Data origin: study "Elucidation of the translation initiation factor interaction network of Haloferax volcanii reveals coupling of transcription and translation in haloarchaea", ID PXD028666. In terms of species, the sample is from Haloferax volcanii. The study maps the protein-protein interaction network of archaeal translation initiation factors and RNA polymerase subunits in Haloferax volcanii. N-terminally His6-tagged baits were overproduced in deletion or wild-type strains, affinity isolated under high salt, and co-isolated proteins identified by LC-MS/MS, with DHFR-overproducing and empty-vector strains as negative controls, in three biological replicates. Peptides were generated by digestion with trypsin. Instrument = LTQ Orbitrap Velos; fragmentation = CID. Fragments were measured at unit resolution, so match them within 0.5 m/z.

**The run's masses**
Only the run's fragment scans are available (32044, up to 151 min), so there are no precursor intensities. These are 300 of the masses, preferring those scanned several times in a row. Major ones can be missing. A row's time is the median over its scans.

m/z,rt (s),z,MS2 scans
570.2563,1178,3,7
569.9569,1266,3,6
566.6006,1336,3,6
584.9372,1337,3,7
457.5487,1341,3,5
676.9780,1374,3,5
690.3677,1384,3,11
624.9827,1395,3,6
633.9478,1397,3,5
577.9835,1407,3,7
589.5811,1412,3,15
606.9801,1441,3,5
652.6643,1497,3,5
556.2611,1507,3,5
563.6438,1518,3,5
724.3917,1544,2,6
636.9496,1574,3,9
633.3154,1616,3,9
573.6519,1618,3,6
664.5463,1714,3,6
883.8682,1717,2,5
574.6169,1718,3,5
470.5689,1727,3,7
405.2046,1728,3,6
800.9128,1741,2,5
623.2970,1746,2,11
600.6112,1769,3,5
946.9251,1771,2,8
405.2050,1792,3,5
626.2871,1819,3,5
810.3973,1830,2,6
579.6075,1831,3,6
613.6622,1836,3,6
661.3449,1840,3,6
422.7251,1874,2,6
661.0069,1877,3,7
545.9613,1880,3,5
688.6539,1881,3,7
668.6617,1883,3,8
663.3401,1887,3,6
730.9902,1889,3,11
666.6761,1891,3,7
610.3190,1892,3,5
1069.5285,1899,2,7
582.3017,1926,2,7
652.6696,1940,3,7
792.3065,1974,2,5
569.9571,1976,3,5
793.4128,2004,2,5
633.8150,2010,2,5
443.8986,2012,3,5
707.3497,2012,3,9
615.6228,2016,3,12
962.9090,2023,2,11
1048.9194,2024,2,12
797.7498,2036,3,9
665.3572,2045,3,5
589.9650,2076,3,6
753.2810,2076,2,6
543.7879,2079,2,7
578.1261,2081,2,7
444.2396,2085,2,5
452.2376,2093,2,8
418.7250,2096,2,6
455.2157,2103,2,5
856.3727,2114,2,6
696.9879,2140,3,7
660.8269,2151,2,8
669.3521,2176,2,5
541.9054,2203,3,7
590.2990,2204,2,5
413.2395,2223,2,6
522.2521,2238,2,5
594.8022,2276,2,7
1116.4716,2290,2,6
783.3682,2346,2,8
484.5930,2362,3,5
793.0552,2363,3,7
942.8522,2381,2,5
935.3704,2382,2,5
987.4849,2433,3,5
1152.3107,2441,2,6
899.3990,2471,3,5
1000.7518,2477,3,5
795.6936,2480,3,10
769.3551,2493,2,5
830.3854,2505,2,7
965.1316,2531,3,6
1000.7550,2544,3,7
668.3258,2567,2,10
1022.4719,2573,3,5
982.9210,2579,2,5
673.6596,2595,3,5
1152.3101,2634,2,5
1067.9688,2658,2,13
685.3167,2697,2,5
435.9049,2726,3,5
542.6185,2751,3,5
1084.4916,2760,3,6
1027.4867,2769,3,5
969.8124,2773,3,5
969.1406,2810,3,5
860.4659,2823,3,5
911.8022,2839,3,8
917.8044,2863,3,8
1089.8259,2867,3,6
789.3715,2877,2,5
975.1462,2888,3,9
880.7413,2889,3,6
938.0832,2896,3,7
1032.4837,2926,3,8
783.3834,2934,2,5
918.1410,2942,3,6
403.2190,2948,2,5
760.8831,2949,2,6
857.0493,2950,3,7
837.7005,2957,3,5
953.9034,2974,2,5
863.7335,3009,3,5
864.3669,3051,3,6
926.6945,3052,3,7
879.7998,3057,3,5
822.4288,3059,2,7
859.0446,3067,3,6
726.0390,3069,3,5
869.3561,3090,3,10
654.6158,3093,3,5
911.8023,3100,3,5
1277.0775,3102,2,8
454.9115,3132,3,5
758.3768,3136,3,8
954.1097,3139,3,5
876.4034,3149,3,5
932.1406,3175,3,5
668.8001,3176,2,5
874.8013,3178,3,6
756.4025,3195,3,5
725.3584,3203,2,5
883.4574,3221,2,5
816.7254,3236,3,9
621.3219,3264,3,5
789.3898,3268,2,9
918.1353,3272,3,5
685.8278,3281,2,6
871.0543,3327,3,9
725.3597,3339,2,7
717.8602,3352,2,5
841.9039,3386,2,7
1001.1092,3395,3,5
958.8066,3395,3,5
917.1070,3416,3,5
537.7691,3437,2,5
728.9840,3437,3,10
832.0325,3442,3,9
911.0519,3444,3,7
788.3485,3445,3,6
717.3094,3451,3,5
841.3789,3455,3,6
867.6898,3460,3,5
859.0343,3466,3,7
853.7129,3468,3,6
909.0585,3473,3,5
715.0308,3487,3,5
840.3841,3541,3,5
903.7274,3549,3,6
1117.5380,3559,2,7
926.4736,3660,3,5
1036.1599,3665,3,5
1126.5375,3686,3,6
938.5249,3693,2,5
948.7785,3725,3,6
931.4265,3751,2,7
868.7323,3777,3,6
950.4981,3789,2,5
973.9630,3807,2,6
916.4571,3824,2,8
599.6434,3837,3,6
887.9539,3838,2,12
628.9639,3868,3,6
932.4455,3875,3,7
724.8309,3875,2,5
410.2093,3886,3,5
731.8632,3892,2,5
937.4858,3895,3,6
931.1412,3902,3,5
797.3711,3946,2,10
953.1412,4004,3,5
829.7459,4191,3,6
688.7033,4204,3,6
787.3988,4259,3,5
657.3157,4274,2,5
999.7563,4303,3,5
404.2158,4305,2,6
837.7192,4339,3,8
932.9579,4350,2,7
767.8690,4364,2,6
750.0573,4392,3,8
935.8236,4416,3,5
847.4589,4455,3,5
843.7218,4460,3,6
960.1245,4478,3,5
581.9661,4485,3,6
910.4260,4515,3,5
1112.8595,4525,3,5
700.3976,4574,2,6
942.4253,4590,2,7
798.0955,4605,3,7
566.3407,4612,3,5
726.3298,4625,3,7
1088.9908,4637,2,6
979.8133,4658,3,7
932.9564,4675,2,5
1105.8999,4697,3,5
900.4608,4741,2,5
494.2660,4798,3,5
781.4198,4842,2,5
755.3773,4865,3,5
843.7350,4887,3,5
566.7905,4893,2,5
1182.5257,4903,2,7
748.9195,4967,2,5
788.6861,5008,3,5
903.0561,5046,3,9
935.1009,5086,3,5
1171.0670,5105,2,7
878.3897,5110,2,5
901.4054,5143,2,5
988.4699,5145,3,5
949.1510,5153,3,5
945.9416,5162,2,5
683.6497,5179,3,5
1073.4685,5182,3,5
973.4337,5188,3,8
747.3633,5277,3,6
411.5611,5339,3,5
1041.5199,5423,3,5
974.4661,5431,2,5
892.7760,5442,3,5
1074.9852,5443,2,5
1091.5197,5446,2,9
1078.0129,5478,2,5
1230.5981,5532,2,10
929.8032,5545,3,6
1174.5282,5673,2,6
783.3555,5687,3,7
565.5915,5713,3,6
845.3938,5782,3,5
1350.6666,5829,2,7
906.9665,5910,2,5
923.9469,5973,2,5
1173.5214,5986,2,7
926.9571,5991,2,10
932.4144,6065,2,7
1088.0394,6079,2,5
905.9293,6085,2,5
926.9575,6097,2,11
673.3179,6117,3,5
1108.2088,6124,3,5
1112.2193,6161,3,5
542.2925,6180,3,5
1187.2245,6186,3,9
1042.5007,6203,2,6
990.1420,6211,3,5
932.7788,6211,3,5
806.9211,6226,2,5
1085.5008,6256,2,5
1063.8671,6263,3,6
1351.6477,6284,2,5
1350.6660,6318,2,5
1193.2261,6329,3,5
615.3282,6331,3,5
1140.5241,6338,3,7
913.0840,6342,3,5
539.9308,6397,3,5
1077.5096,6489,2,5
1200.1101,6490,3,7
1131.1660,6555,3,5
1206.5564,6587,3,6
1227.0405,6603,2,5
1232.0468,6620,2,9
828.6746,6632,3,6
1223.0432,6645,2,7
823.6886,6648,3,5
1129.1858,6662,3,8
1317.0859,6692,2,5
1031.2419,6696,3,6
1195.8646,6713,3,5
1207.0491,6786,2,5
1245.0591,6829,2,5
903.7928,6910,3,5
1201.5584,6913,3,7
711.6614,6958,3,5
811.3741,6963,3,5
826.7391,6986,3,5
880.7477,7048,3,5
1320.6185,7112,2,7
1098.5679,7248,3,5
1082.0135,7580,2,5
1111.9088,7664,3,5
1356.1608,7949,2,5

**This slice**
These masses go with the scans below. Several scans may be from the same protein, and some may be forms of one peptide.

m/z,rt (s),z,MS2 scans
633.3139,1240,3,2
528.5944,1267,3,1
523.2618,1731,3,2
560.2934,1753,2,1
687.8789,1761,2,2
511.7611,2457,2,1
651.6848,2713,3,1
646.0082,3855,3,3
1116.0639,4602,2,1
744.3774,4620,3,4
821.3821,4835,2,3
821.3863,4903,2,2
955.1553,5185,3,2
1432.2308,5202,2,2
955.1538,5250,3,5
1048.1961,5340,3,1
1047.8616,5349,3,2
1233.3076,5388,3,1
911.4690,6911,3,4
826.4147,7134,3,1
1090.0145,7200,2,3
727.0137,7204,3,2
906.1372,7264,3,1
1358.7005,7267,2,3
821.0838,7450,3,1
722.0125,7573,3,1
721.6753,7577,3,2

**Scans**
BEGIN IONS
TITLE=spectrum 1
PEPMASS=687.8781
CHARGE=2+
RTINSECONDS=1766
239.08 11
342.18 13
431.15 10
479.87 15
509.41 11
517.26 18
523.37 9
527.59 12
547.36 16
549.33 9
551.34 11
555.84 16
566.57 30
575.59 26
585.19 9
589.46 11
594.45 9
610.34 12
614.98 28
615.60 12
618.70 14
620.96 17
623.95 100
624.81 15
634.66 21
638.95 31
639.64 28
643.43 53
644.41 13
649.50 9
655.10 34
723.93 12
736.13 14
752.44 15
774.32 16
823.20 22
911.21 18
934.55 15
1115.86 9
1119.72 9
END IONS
Proposed peptide: VRSIFERENPK
Confidence: 0.80
From: CBS domain-containing protein (FQA18_03875, A0A558GDP7), if the peptide is right
Peak labels:
643.43	y5
1119.72	y9
509.41	b8 2+
566.57	b9 2+
614.98	b10 2+
239.08	b2-NH3
644.41	y5 13C

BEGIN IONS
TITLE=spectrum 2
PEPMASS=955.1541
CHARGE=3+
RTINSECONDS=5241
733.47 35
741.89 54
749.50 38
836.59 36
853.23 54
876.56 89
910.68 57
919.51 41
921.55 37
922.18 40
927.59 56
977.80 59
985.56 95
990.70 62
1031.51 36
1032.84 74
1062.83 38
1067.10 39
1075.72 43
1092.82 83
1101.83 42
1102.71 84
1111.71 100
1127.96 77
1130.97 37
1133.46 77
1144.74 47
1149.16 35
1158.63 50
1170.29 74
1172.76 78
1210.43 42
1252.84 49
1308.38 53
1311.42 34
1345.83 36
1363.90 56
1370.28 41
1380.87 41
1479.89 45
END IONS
Proposed peptide: SIFERENPKGIIVQDDGEYAGVIGEK
Confidence: 0.90
From: CBS domain-containing protein (FQA18_03875, A0A558GDP7)
Peak labels:
836.59	y8
1252.84	y12
1380.87	y13
1479.89	y14
876.56	b7
1101.83	b9
1158.63	b10
921.55	b16 2+

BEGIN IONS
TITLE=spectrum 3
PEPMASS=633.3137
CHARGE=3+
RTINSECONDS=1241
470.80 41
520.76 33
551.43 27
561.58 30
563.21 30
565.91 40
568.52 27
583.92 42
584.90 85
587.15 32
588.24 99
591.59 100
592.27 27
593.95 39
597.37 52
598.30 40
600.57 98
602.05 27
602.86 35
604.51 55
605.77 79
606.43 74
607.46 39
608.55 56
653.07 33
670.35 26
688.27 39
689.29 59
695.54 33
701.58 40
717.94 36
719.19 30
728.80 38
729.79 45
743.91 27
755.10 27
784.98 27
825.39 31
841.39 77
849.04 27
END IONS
Proposed peptide: HGKLDHPGDM(ox)VYAKDAK
Confidence: 0.90
From: Zinc finger protein (JK351_07170, A0A8T5C085)
Peak labels:
695.54	y6
605.77	y11 2+
551.43	b5
688.27	b6
670.35	b6-H2O

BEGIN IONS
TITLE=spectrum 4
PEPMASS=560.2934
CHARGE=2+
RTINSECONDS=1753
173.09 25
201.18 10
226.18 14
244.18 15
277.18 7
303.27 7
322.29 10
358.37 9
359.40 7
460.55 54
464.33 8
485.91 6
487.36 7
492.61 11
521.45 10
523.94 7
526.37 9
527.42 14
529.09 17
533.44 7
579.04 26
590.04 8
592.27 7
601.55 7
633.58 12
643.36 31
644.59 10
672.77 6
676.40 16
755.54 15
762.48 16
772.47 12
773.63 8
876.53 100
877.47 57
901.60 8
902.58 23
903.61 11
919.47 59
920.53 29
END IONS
Proposed peptide: SIFERENPK
Confidence: 0.99
From: CBS domain-containing protein (FQA18_03875, A0A558GDP7)
Peak labels:
244.18	y2
358.37	y3
487.36	y4
643.36	y5
322.29	y5 2+
772.47	y6
919.47	y7
460.55	y7 2+
201.18	b2
762.48	b6
876.53	b7
226.18	y2-H2O
901.60	y7-H2O
902.58	y7-NH3
173.09	a2
877.47	b7 13C
903.61	y7-NH3 13C
920.53	y7 13C

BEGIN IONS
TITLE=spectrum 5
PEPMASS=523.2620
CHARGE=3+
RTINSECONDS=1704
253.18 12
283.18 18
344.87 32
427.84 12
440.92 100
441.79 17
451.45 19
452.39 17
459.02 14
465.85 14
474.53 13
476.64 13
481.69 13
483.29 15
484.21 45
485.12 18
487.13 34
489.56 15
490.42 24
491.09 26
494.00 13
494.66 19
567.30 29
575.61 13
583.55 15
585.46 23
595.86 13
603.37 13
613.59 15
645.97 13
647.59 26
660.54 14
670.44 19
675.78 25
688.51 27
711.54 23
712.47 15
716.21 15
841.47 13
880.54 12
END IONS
Proposed peptide: HGKLDHPGDMVYAK
Confidence: 0.85
From: Zinc finger protein (JK351_07170, A0A8T5C085)
Peak labels:
880.54	y8
440.92	y8 2+
716.21	y13 2+
688.51	b6
344.87	b6 2+
675.78	b12 2+
711.54	b13 2+
670.44	b6-H2O
585.46	b11-H2O 2+

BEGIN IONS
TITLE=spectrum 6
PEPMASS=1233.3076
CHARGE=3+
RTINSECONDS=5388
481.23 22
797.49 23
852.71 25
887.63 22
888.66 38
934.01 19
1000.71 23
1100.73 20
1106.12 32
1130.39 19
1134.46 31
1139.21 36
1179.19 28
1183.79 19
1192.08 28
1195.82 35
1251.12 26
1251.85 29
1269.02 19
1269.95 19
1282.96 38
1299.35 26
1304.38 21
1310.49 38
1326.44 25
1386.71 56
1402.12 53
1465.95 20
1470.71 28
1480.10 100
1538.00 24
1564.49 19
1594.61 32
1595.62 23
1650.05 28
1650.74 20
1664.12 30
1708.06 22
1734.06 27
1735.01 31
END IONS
Proposed peptide: GIIVQDDGEYAGVIGEKQLIN(deam)SHVEDNTKAAALTK
Confidence: 0.15
Other contenders: GIIVQDDGEYAGVIGEKQLINSHVEDN(deam)TKAAALTK - 0.15; GIIVQDDGEYAGVIGEKQ(deam)LINSHVEDNTKAAALTK - 0.15
The doubt is over which residue is modified.
From: CBS domain-containing protein (FQA18_03875, A0A558GDP7), if the peptide is right
Peak labels, taking the likeliest candidate:
1134.46	y21 2+
1386.71	y26 2+
1594.61	y30 2+
1708.06	y32 2+
1139.21	y32 3+
1106.12	y20 2+ or y31 3+
1269.02	b24 2+ or y24 2+

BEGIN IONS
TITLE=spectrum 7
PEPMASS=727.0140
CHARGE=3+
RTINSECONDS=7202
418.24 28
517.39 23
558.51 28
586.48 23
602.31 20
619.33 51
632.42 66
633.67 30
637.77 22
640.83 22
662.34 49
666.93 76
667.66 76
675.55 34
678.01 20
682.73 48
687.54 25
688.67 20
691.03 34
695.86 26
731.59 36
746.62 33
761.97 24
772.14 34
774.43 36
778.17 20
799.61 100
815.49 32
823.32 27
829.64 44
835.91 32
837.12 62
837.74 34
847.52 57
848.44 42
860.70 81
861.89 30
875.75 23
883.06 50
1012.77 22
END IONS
Proposed peptide: M(ox)DIADIATPDFIEVDVNER
Confidence: 0.90
From: CBS domain-containing protein (FQA18_03875, A0A558GDP7)
Peak labels:
418.24	y3
517.39	y4
632.42	y5
731.59	y6
860.70	y7
666.93	y11 2+
675.55	b6
746.62	b7
847.52	b8
774.43	b14 2+
823.32	b15-H2O 2+
861.89	y7 13C

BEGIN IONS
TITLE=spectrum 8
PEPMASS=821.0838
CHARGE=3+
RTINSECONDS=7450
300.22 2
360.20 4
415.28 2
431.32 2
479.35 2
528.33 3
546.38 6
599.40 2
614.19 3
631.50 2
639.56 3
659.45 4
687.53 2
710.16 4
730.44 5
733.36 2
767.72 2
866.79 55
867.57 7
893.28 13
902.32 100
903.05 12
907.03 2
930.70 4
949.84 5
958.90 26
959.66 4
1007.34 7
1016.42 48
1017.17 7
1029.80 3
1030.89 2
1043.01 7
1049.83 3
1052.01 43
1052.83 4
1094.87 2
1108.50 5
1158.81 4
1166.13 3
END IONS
Proposed peptide: MDIADIATPDFIEVDVNERLGK
Confidence: 0.99
From: CBS domain-containing protein (FQA18_03875, A0A558GDP7)
Peak labels:
1029.80	y9
1158.81	y10
710.16	y12 2+
866.79	y15 2+
902.32	y16 2+
958.90	y17 2+
1016.42	y18 2+
1052.01	y19 2+
1108.50	y20 2+
360.20	b3
431.32	b4
546.38	b5
659.45	b6
730.44	b7
893.28	y16-H2O 2+
528.33	b5-H2O

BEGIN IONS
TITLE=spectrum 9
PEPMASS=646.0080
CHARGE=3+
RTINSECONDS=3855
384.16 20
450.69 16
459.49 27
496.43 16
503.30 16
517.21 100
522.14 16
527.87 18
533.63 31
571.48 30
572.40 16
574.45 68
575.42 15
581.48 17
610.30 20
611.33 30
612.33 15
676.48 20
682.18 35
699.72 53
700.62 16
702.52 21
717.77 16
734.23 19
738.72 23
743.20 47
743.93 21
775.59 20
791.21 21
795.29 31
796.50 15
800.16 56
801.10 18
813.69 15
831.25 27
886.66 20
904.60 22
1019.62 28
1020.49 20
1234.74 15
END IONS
Proposed peptide: (pyro)-QLINSHVEDNTKAAALTK
Confidence: 0.99
From: CBS domain-containing protein (FQA18_03875, A0A558GDP7)
Peak labels:
503.30	y5
574.45	y6
702.52	y7
459.49	y9 2+
517.21	y10 2+
581.48	y11 2+
699.72	y13 2+
743.20	y14 2+
800.16	y15 2+
533.63	y15 3+
571.48	y16 3+
676.48	b6
775.59	b7
904.60	b8
1019.62	b9
1234.74	b11
682.18	b12 2+
717.77	b13 2+
791.21	y15-H2O 2+
886.66	b17-H2O 2+ or b8-H2O
575.42	y6 13C
1020.49	b9 13C

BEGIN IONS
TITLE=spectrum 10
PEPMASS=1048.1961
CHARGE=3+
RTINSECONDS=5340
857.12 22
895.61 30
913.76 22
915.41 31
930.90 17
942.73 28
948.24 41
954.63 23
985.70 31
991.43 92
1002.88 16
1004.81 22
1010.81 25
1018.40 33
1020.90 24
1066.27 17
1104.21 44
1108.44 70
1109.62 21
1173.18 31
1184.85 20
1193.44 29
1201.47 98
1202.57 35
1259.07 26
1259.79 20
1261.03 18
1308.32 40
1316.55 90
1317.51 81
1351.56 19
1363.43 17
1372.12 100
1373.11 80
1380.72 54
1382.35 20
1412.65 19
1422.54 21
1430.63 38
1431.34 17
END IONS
Proposed peptide: GIIVQDDGEYAGVIGEKQLINSHVEDN(deam)TK
Confidence: 0.30
Other contenders: GIIVQDDGEYAGVIGEKQ(deam)LINSHVEDNTK - 0.25; GIIVQDDGEYAGVIGEKQLIN(deam)SHVEDNTK - 0.25
The doubt is over which residue is modified.
From: CBS domain-containing protein (FQA18_03875, A0A558GDP7)
Peak labels, taking the likeliest candidate:
857.12	y15 2+
913.76	y16 2+
991.43	y18 2+
1108.44	y20 2+
1173.18	y21 2+
1259.07	y23 2+
1316.55	y24 2+
1380.72	y25 2+
1430.63	b14 or y26 2+

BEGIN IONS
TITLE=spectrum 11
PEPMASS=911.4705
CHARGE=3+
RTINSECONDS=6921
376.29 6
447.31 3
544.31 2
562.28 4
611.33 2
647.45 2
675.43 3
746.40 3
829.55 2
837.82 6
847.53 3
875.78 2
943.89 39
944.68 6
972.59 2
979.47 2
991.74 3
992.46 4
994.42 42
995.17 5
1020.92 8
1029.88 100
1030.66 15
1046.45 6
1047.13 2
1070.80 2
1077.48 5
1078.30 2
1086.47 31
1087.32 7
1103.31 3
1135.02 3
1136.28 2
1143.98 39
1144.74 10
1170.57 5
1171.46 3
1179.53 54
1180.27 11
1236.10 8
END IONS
Against scan 7, the neutral mass is about 553.37 Da heavier. Recurring here: that scan's b6, b7 and b8. Moved by the same mass, divided by the ion's charge: scan 7's y4 to 1070.80 (y9 here), y11 2+ to 943.89 (y16 2+ here).
Proposed peptide: M(ox)DIADIATPDFIEVDVNERLGKVR
Confidence: 0.90
From: CBS domain-containing protein (FQA18_03875, A0A558GDP7)
Peak labels:
1070.80	y9
837.82	y14 2+
943.89	y16 2+
994.42	y17 2+
1029.88	y18 2+
1086.47	y19 2+
1143.98	y20 2+
1179.53	y21 2+
376.29	b3
447.31	b4
562.28	b5
675.43	b6
746.40	b7
847.53	b8
544.31	b5-H2O
647.45	a6

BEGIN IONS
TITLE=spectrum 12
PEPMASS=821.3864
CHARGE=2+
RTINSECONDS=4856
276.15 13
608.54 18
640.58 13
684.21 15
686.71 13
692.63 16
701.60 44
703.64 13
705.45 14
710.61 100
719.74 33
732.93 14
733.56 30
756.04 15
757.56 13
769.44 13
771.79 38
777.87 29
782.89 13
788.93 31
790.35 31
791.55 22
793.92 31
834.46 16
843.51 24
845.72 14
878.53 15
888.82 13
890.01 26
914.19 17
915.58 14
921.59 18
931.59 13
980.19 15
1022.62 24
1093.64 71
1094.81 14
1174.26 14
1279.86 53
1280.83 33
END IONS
Proposed peptide: VYARDQTSTAWSAW
Confidence: 0.99
From: Zinc finger protein (JK351_07170, A0A8T5C085)
Peak labels:
276.15	y2
771.79	y13 2+
733.56	b6
834.46	b7
921.59	b8
1022.62	b9
1093.64	b10
1279.86	b11
640.58	b11 2+
719.74	b13 2+
705.45	a6
1094.81	b10 13C
1280.83	b11 13C

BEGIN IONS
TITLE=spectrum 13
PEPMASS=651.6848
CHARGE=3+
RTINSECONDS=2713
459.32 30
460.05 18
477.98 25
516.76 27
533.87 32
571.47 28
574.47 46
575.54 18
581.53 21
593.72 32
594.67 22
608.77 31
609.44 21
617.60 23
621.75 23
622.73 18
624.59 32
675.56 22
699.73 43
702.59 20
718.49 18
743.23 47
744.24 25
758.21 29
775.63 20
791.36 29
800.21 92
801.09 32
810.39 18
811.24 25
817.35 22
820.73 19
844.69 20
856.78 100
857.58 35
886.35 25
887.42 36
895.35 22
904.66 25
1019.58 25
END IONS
Compared with scan 9, this peptide measures about 17.03 Da heavier. The peaks in common include scan 9's y9 2+, y10 2+, y11 2+, y13 2+, y14 2+, y15 2+, y15 3+ and y16 3+.
Proposed peptide: QLINSHVEDNTKAAALTK
Confidence: 0.99
From: CBS domain-containing protein (FQA18_03875, A0A558GDP7)
Peak labels:
574.47	y6
702.59	y7
459.32	y9 2+
516.76	y10 2+
581.53	y11 2+
699.73	y13 2+
743.23	y14 2+
800.21	y15 2+
533.87	y15 3+
856.78	y16 2+
571.47	y16 3+
844.69	b16-H2O 2+
575.54	y6 13C

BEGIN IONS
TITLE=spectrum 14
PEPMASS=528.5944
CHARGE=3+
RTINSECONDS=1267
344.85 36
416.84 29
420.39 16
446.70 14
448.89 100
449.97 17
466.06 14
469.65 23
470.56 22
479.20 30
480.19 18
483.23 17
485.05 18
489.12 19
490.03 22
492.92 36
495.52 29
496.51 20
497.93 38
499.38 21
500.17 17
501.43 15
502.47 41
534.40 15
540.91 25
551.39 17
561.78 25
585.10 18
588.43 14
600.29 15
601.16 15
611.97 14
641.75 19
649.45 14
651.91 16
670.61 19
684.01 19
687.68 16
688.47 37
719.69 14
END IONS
Against scan 5, this peptide measures about 16.00 Da heavier. The peaks in common include scan 5's b6 and b6 2+. Moved by the same mass, divided by the ion's charge: scan 5's b12 2+ to 684.01, b13 2+ to 719.69, y8 2+ to 448.89.
Proposed peptide: HGKLDHPGDM(ox)VYAK
Confidence: 0.85
From: Zinc finger protein (JK351_07170, A0A8T5C085)
Peak labels:
448.89	y8 2+
551.39	b5
688.47	b6
344.85	b6 2+
684.01	b12 2+
719.69	b13 2+

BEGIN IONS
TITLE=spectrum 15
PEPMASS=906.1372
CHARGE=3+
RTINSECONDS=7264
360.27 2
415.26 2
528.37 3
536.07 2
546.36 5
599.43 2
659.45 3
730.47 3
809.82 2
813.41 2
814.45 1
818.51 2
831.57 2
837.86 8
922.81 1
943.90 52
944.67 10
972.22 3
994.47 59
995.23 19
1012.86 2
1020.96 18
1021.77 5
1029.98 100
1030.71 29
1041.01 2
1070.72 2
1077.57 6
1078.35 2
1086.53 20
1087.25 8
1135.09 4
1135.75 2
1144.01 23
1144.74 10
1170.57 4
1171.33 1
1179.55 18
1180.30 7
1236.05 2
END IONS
Relative to scan 11, the neutral mass is about 16.00 Da lighter. Shared peaks include that scan's y9, y14 2+, y16 2+, y17 2+, y18 2+, y19 2+, y20 2+ and y21 2+. Shifted by that mass: that scan's b3 to 360.27, b5 to 546.36, b6 to 659.45, b7 to 730.47, b8 to 831.57.
Proposed peptide: MDIADIATPDFIEVDVNERLGKVR
Confidence: 0.90
From: CBS domain-containing protein (FQA18_03875, A0A558GDP7)
Peak labels:
1070.72	y9
837.86	y14 2+
943.90	y16 2+
994.47	y17 2+
1029.98	y18 2+
1086.53	y19 2+
1144.01	y20 2+
1179.55	y21 2+
1236.05	y22 2+
360.27	b3
546.36	b5
659.45	b6
730.47	b7
831.57	b8
528.37	b5-H2O
1020.96	y18-H2O 2+ or y18-NH3 2+

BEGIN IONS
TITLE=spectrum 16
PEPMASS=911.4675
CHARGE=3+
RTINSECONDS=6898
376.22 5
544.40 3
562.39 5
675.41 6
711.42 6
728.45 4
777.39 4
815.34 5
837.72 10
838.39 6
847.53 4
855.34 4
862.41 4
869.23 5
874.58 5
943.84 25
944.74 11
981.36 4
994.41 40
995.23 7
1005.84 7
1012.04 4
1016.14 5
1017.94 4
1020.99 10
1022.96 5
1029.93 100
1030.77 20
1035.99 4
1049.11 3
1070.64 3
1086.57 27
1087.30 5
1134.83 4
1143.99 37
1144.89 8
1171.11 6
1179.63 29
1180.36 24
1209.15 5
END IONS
Same precursor as scan 11 and at about the same time. The peaks in common include scan 11's b8, y9, y14 2+, y16 2+, y17 2+, y18 2+, y19 2+ and y20 2+.
Proposed peptide: M(ox)DIADIATPDFIEVDVNERLGKVR
Confidence: 0.90
From: CBS domain-containing protein (FQA18_03875, A0A558GDP7)
Peak labels:
1070.64	y9
837.72	y14 2+
943.84	y16 2+
994.41	y17 2+
1029.93	y18 2+
1086.57	y19 2+
1143.99	y20 2+
376.22	b3
562.39	b5
675.41	b6
847.53	b8
544.40	b5-H2O
1020.99	y18-H2O 2+ or y18-NH3 2+

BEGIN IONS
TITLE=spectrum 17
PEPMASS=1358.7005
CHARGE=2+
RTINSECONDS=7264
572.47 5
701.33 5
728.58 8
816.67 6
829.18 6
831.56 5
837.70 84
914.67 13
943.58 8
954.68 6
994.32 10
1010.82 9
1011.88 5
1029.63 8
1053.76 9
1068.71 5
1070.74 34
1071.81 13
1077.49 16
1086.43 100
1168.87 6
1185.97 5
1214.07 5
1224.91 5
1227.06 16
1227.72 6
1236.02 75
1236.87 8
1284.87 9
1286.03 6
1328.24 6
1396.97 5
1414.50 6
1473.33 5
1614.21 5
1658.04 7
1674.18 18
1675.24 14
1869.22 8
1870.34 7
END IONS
The same neutral mass as scan 15, at another charge and at about the same time. The peaks in common include scan 15's b8, y9, y14 2+, y16 2+, y17 2+, y18 2+, y19 2+ and y22 2+.
Proposed peptide: MDIADIATPDFIEVDVNERLGKVR
Confidence: 0.90
From: CBS domain-containing protein (FQA18_03875, A0A558GDP7)
Peak labels:
572.47	y5
728.58	y6
1070.74	y9
1185.97	y10
1284.87	y11
1674.18	y14
837.70	y14 2+
943.58	y16 2+
994.32	y17 2+
1029.63	y18 2+
1086.43	y19 2+
1236.02	y22 2+
831.56	b8
954.68	y8-NH3
1053.76	y9-NH3
1168.87	y10-NH3
1396.97	y12-NH3
1869.22	y16-NH3
1077.49	y19-H2O 2+
1227.06	y22-H2O 2+
1071.81	y9 13C
1286.03	y11 13C
1675.24	y14 13C
1870.34	y16-NH3 13C

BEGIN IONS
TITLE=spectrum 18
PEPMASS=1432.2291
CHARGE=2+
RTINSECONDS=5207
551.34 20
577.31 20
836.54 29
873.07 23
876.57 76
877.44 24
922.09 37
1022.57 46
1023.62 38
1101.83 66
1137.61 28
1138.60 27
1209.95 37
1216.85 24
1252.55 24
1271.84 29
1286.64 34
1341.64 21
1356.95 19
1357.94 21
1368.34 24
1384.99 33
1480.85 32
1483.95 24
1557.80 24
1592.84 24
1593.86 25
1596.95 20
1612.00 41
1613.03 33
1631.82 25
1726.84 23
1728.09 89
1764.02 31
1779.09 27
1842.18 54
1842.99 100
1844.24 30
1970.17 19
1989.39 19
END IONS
Same neutral mass as scan 2, at another charge. Recurring here: scan 2's b7, b9, y8 and y12.
Proposed peptide: SIFERENPKGIIVQDDGEYAGVIGEK
Confidence: 0.90
From: CBS domain-containing protein (FQA18_03875, A0A558GDP7)
Peak labels:
836.54	y8
1022.57	y10
1137.61	y11
1252.55	y12
1592.84	y15
876.57	b7
1101.83	b9
1271.84	b11
1384.99	b12
1483.95	b13
1612.00	b14
1726.84	b15
1842.18	b16
1209.95	b22 2+
873.07	y17-H2O 2+
1970.17	y19-H2O
1356.95	a12
877.44	b7 13C
1023.62	y10 13C
1593.86	y15 13C
1613.03	b14 13C

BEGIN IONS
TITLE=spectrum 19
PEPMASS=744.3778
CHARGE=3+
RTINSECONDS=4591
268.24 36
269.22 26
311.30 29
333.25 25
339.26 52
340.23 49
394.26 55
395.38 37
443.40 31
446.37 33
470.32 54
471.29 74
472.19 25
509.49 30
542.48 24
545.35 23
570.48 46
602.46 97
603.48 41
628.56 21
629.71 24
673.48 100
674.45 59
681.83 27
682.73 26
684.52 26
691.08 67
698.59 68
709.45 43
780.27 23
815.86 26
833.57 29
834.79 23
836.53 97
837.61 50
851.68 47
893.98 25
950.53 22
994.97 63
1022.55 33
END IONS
Against scan 18, this peptide measures about 632.33 Da lighter. Recurring here: that scan's y8 and y10. Shifted by that mass: scan 18's b13 to 851.68 (b8 here).
Proposed peptide: ENPKGIIVQDDGEYAGVIGEK
Confidence: 0.90
From: CBS domain-containing protein (FQA18_03875, A0A558GDP7)
Peak labels:
333.25	y3
446.37	y4
545.35	y5
602.46	y6
673.48	y7
836.53	y8
1022.55	y10
691.08	y13 2+
994.97	y19 2+
851.68	b8
698.59	b13 2+
780.27	b14 2+
815.86	b15 2+
833.57	b8-H2O
603.48	y6 13C
837.61	y8 13C

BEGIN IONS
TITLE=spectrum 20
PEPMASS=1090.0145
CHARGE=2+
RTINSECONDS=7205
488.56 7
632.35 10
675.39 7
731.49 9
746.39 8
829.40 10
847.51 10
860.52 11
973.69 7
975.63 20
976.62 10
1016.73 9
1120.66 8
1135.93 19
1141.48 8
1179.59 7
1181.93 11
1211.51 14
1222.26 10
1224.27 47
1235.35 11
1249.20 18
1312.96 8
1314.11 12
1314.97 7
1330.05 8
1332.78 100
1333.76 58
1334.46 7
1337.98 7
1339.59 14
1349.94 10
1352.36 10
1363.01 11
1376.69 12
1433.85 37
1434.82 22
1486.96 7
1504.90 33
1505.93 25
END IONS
Same neutral mass as scan 7, in a different charge state and at about the same time. Shared peaks include scan 7's b6, b7, b8, y5, y6 and y7.
Proposed peptide: M(ox)DIADIATPDFIEVDVNER
Confidence: 0.99
From: CBS domain-containing protein (FQA18_03875, A0A558GDP7)
Peak labels:
632.35	y5
731.49	y6
860.52	y7
973.69	y8
1120.66	y9
1332.78	y11
1433.85	y12
1504.90	y13
1016.73	y18 2+
675.39	b6
746.39	b7
847.51	b8
1486.96	y13-H2O
829.40	b8-H2O
1333.76	y11 13C
1434.82	y12 13C
1505.93	y13 13C

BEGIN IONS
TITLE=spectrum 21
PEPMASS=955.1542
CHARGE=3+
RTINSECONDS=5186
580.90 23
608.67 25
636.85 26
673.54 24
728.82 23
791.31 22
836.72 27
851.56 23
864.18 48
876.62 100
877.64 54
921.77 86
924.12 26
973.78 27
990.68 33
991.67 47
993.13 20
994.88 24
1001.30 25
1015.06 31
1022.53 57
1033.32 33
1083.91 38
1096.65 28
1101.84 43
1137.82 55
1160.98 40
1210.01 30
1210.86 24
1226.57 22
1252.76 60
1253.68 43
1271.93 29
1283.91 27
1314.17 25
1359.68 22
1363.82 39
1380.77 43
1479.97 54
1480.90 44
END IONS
Same precursor as scan 2. Shared peaks include scan 2's b7, b9, b16 2+, y8, y12, y13 and y14.
Proposed peptide: SIFERENPKGIIVQDDGEYAGVIGEK
Confidence: 0.90
From: CBS domain-containing protein (FQA18_03875, A0A558GDP7)
Peak labels:
673.54	y7
836.72	y8
1137.82	y11
1252.76	y12
1380.77	y13
1479.97	y14
994.88	y19 2+
876.62	b7
973.78	b8
1101.84	b9
1271.93	b11
864.18	b15 2+
921.77	b16 2+
1210.01	b22 2+
877.64	b7 13C
1253.68	y12 13C
1480.90	y14 13C

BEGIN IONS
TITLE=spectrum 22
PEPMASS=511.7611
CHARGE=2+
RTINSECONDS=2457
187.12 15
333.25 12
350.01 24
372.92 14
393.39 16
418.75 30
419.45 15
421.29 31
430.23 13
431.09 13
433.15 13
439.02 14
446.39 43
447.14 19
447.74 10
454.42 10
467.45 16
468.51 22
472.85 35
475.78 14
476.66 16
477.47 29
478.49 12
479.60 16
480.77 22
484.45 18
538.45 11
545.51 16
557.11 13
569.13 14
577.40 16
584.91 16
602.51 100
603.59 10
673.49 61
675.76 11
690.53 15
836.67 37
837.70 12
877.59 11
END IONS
Relative to scan 19, the neutral mass is about 1208.60 Da lighter. Shared peaks include that scan's y3, y4, y5, y6, y7 and y8.
Proposed peptide: GEYAGVIGEK
Confidence: 0.99
From: CBS domain-containing protein (FQA18_03875, A0A558GDP7)
Peak labels:
333.25	y3
446.39	y4
545.51	y5
602.51	y6
673.49	y7
836.67	y8
187.12	b2
421.29	b4
577.40	b6
690.53	b7
393.39	a4
603.59	y6 13C
837.70	y8 13C

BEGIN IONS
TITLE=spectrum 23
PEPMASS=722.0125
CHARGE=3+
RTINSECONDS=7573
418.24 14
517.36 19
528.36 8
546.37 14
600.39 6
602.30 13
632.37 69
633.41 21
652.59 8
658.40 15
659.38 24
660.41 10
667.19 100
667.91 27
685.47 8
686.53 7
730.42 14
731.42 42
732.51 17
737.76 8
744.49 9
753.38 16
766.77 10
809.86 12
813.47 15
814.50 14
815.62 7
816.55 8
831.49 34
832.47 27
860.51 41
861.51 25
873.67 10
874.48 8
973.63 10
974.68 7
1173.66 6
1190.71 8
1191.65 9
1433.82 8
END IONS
Proposed peptide: MDIADIATPDFIEVDVNER as its M+1 isotope
Confidence: 0.45
From: CBS domain-containing protein (FQA18_03875, A0A558GDP7), if the peptide is right
Peak labels:
418.24	y3
517.36	y4
632.37	y5
731.42	y6
860.51	y7
973.63	y8
667.19	y11 2+
1433.82	y12
809.86	y14 2+
546.37	b5
659.38	b6
730.42	b7
831.49	b8
1190.71	b11
652.59	b12 2+
766.77	b14 2+
873.67	b16 2+
528.36	b5-H2O
813.47	b8-H2O
633.41	y5 13C
660.41	b6 13C
732.51	y6 13C
861.51	y7 13C
974.68	y8 13C

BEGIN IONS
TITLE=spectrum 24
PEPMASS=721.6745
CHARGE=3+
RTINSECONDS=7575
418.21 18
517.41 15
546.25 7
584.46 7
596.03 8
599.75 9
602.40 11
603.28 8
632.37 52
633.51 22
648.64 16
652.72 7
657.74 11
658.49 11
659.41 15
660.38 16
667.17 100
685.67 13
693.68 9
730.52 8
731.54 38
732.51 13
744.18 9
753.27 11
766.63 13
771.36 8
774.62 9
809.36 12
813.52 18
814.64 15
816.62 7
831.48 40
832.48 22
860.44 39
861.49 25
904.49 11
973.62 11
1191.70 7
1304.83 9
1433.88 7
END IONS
Compared with scan 20, the neutral mass is about 16.01 Da lighter. Shared peaks include scan 20's y5, y6, y7, y8 and y12. Shifted by that mass: scan 20's b6 to 659.41, b7 to 730.52, b8 to 831.48.
Proposed peptide: MDIADIATPDFIEVDVNER
Confidence: 0.90
From: CBS domain-containing protein (FQA18_03875, A0A558GDP7)
Peak labels:
418.21	y3
517.41	y4
632.37	y5
731.54	y6
860.44	y7
973.62	y8
667.17	y11 2+
1433.88	y12
753.27	y13 2+
809.36	y14 2+
546.25	b5
659.41	b6
730.52	b7
831.48	b8
596.03	b11 2+
652.72	b12 2+
766.63	b14 2+
744.18	y13-H2O 2+
813.52	b8-H2O
633.51	y5 13C
732.51	y6 13C
832.48	b8 13C
861.49	y7 13C

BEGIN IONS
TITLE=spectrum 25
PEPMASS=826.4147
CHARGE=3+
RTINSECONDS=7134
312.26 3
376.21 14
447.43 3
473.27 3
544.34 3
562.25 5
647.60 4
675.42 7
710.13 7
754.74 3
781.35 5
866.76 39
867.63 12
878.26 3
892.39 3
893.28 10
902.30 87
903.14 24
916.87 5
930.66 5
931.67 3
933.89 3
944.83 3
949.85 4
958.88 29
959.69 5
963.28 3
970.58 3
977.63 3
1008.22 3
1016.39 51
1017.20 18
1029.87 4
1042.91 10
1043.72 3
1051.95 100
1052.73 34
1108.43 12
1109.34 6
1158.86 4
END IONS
Against scan 8, the neutral mass is about 15.99 Da heavier. Recurring here: scan 8's y10, y12 2+, y15 2+, y16 2+, y17 2+, y18 2+, y19 2+ and y20 2+. Shifted by that mass: that scan's b3 to 376.21, b4 to 447.43, b5 to 562.25, b6 to 675.42.
Proposed peptide: M(ox)DIADIATPDFIEVDVNERLGK
Confidence: 0.99
From: CBS domain-containing protein (FQA18_03875, A0A558GDP7)
Peak labels:
930.66	y8
1029.87	y9
1158.86	y10
710.13	y12 2+
866.76	y15 2+
902.30	y16 2+
958.88	y17 2+
1016.39	y18 2+
1051.95	y19 2+
1108.43	y20 2+
376.21	b3
447.43	b4
562.25	b5
675.42	b6
893.28	y16-H2O 2+
1042.91	y19-H2O 2+
544.34	b5-H2O
931.67	y8 13C

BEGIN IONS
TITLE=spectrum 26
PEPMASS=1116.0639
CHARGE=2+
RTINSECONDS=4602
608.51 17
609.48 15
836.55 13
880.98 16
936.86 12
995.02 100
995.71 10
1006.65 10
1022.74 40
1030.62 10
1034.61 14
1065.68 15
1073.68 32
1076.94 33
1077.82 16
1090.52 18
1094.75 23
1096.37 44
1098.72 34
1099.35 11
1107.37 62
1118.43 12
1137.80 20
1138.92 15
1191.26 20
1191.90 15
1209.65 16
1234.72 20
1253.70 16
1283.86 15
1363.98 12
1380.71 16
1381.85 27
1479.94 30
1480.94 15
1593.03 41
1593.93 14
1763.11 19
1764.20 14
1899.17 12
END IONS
Same neutral mass as scan 19, at another charge and at about the same time. Recurring here: that scan's y8, y10 and y19 2+.
Proposed peptide: ENPKGIIVQDDGEYAGVIGEK
Confidence: 0.90
From: CBS domain-containing protein (FQA18_03875, A0A558GDP7)
Peak labels:
836.55	y8
1022.74	y10
1137.80	y11
1380.71	y13
1479.94	y14
1593.03	y15
1763.11	y17
995.02	y19 2+
1094.75	b10
1209.65	b11
1899.17	b18
1234.72	y12-H2O
1191.90	b11-H2O
1107.37	prec-H2O 2+
1138.92	y11 13C
1480.94	y14 13C
1593.93	y15 13C
1764.20	y17 13C

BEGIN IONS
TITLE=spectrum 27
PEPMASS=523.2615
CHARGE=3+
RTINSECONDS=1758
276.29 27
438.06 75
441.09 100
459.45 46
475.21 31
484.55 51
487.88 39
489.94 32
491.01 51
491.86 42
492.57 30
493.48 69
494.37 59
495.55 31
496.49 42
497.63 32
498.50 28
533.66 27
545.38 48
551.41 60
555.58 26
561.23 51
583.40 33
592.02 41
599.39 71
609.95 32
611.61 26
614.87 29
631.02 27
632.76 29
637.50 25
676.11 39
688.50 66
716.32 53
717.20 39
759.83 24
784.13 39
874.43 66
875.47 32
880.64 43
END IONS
The same precursor as scan 5. The peaks in common include that scan's b6, b12 2+, y8, y8 2+ and y13 2+.
Proposed peptide: HGKLDHPGDMVYAK
Confidence: 0.80
From: Zinc finger protein (JK351_07170, A0A8T5C085), if the peptide is right
Peak labels:
611.61	y5
880.64	y8
441.09	y8 2+
716.32	y13 2+
551.41	b5
276.29	b5 2+
688.50	b6
676.11	b12 2+

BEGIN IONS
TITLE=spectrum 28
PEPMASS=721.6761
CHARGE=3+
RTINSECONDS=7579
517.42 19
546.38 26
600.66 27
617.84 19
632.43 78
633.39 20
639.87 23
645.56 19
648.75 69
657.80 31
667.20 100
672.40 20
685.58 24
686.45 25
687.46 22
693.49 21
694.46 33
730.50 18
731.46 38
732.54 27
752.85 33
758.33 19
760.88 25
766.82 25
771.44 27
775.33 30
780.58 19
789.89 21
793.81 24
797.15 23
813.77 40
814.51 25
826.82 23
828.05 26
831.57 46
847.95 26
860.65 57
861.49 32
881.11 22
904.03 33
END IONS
The same precursor as scan 24 and at about the same time. The peaks in common include scan 24's b7, b8, y4, y5, y6, y7, y11 2+ and y13 2+.
Proposed peptide: MDIADIATPDFIEVDVNER
Confidence: 0.90
From: CBS domain-containing protein (FQA18_03875, A0A558GDP7)
Peak labels:
517.42	y4
632.43	y5
731.46	y6
860.65	y7
667.20	y11 2+
752.85	y13 2+
546.38	b5
730.50	b7
831.57	b8
633.39	y5 13C
861.49	y7 13C

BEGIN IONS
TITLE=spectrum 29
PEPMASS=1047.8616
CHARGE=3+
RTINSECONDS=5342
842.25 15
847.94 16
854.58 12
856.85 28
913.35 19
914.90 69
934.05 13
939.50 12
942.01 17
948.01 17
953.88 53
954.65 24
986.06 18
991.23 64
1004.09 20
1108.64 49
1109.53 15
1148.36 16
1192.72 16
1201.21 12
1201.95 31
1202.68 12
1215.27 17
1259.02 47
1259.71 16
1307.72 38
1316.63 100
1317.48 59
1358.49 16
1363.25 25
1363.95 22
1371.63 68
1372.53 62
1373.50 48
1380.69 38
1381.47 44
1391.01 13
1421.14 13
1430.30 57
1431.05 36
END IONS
Proposed peptide: GIIVQDDGEYAGVIGEKQLINSHVEDNTK
Confidence: 0.90
From: CBS domain-containing protein (FQA18_03875, A0A558GDP7)
Peak labels:
842.25	y7
856.85	y15 2+
913.35	y16 2+
1201.21	y22 2+
1259.02	y23 2+
1316.63	y24 2+
1391.01	b26 2+
1259.71	b24-H2O 2+
991.23	y18 2+ or y27 3+

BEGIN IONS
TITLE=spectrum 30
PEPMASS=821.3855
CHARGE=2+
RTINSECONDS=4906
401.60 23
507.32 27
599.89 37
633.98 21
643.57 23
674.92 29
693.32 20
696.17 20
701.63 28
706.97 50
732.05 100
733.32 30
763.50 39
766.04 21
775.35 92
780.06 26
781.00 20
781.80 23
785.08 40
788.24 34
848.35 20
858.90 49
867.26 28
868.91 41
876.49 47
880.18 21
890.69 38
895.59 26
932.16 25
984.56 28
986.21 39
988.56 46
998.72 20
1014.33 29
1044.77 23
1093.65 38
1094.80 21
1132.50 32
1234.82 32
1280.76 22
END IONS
Proposed peptide: VYARDQTSTAWSAW
Confidence: 0.60
From: Zinc finger protein (JK351_07170, A0A8T5C085), if the peptide is right
Peak labels:
733.32	b6
1093.65	b10
1094.80	b10 13C

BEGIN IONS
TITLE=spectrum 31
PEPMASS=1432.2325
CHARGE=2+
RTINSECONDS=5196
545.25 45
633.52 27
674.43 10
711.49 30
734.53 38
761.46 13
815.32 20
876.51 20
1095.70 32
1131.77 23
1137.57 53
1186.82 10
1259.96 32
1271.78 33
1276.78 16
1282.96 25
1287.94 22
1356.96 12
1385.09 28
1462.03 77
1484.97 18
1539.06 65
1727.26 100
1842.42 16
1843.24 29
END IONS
Same precursor as scan 18 and at about the same time. Recurring here: scan 18's b7, b11, b12, b15 and y11.
Proposed peptide: SIFERENPKGIIVQDDGEYAGVIGEK
Confidence: 0.90
From: CBS domain-containing protein (FQA18_03875, A0A558GDP7)
Peak labels:
545.25	y5
1137.57	y11
633.52	b5
876.51	b7
1271.78	b11
1385.09	b12
1727.26	b15
1131.77	b20 2+
734.53	a6
1356.96	a12

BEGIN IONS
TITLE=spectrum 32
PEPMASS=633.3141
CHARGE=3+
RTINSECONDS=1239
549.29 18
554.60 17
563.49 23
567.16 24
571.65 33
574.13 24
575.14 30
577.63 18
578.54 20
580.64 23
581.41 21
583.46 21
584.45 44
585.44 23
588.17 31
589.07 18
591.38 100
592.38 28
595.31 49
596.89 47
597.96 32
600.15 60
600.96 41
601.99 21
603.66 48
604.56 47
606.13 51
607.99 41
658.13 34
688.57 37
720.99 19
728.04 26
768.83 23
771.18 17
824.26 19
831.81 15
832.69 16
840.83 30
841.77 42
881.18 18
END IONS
Against scan 5, the neutral mass is about 330.16 Da heavier. Moved by the same mass, divided by the ion's charge: that scan's b12 2+ to 840.83 (b15 2+ here), y8 2+ to 606.13 (y11 2+ here), y13 2+ to 881.18 (y16 2+ here).
Proposed peptide: HGKLDHPGDM(ox)VYAKDAK
Confidence: 0.80
From: Zinc finger protein (JK351_07170, A0A8T5C085), if the peptide is right
Peak labels:
606.13	y11 2+
881.18	y16 2+
840.83	b15 2+

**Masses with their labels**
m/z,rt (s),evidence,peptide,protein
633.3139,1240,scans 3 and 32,HGKLDHPGDM(ox)VYAKDAK,Zinc finger protein (A0A8T5C085)
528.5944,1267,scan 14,HGKLDHPGDM(ox)VYAK,Zinc finger protein (A0A8T5C085)
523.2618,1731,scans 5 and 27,HGKLDHPGDMVYAK,Zinc finger protein (A0A8T5C085)
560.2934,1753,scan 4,SIFERENPK,CBS domain-containing protein (A0A558GDP7)
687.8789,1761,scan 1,VRSIFERENPK (uncertain),"CBS domain-containing protein (A0A558GDP7), if the peptide is right"
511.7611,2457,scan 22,GEYAGVIGEK,CBS domain-containing protein (A0A558GDP7)
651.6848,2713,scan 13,QLINSHVEDNTKAAALTK,CBS domain-containing protein (A0A558GDP7)
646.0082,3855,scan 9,(pyro)-QLINSHVEDNTKAAALTK,CBS domain-containing protein (A0A558GDP7)
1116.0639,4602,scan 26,ENPKGIIVQDDGEYAGVIGEK,CBS domain-containing protein (A0A558GDP7)
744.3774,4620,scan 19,ENPKGIIVQDDGEYAGVIGEK,CBS domain-containing protein (A0A558GDP7)
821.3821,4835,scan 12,VYARDQTSTAWSAW,Zinc finger protein (A0A8T5C085)
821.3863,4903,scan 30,VYARDQTSTAWSAW (uncertain),"Zinc finger protein (A0A8T5C085), if the peptide is right"
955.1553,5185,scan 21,SIFERENPKGIIVQDDGEYAGVIGEK,CBS domain-containing protein (A0A558GDP7)
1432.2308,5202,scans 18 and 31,SIFERENPKGIIVQDDGEYAGVIGEK,CBS domain-containing protein (A0A558GDP7)
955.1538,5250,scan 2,SIFERENPKGIIVQDDGEYAGVIGEK,CBS domain-containing protein (A0A558GDP7)
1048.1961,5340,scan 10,GIIVQDDGEYAGVIGEKQLINSHVEDN(deam)TK (site uncertain),CBS domain-containing protein (A0A558GDP7)
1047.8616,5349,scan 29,GIIVQDDGEYAGVIGEKQLINSHVEDNTK,CBS domain-containing protein (A0A558GDP7)
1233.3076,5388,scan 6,GIIVQDDGEYAGVIGEKQLIN(deam)SHVEDNTKAAALTK (only a guess),"CBS domain-containing protein (A0A558GDP7), if the peptide is right"
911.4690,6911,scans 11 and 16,M(ox)DIADIATPDFIEVDVNERLGKVR,CBS domain-containing protein (A0A558GDP7)
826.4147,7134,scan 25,M(ox)DIADIATPDFIEVDVNERLGK,CBS domain-containing protein (A0A558GDP7)
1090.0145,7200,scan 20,M(ox)DIADIATPDFIEVDVNER,CBS domain-containing protein (A0A558GDP7)
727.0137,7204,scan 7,M(ox)DIADIATPDFIEVDVNER,CBS domain-containing protein (A0A558GDP7)
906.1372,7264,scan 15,MDIADIATPDFIEVDVNERLGKVR,CBS domain-containing protein (A0A558GDP7)
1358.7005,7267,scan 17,MDIADIATPDFIEVDVNERLGKVR,CBS domain-containing protein (A0A558GDP7)
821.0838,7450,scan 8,MDIADIATPDFIEVDVNERLGK,CBS domain-containing protein (A0A558GDP7)
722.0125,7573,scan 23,MDIADIATPDFIEVDVNER as its M+1 isotope (only a guess),"CBS domain-containing protein (A0A558GDP7), if the peptide is right"
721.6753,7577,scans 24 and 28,MDIADIATPDFIEVDVNER,CBS domain-containing protein (A0A558GDP7)

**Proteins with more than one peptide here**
- Scans 2, 4, 7, 8, 9, 10, 11, 13, 15, 16, 17, 18, 19, 20, 21, 22, 24, 25, 26, 28, 29 and 31: 9 peptides of CBS domain-containing protein (FQA18_03875, A0A558GDP7). These scans cover residues 1-68 of its 380 residues. Scans 1, 6 and 23 may belong here too.
- Scans 3, 5, 12 and 14: 3 peptides of Zinc finger protein (JK351_07170, A0A8T5C085). These scans cover residues 187-203 and 205-218 of its 218 residues. Scans 27, 30 and 32 may belong here too.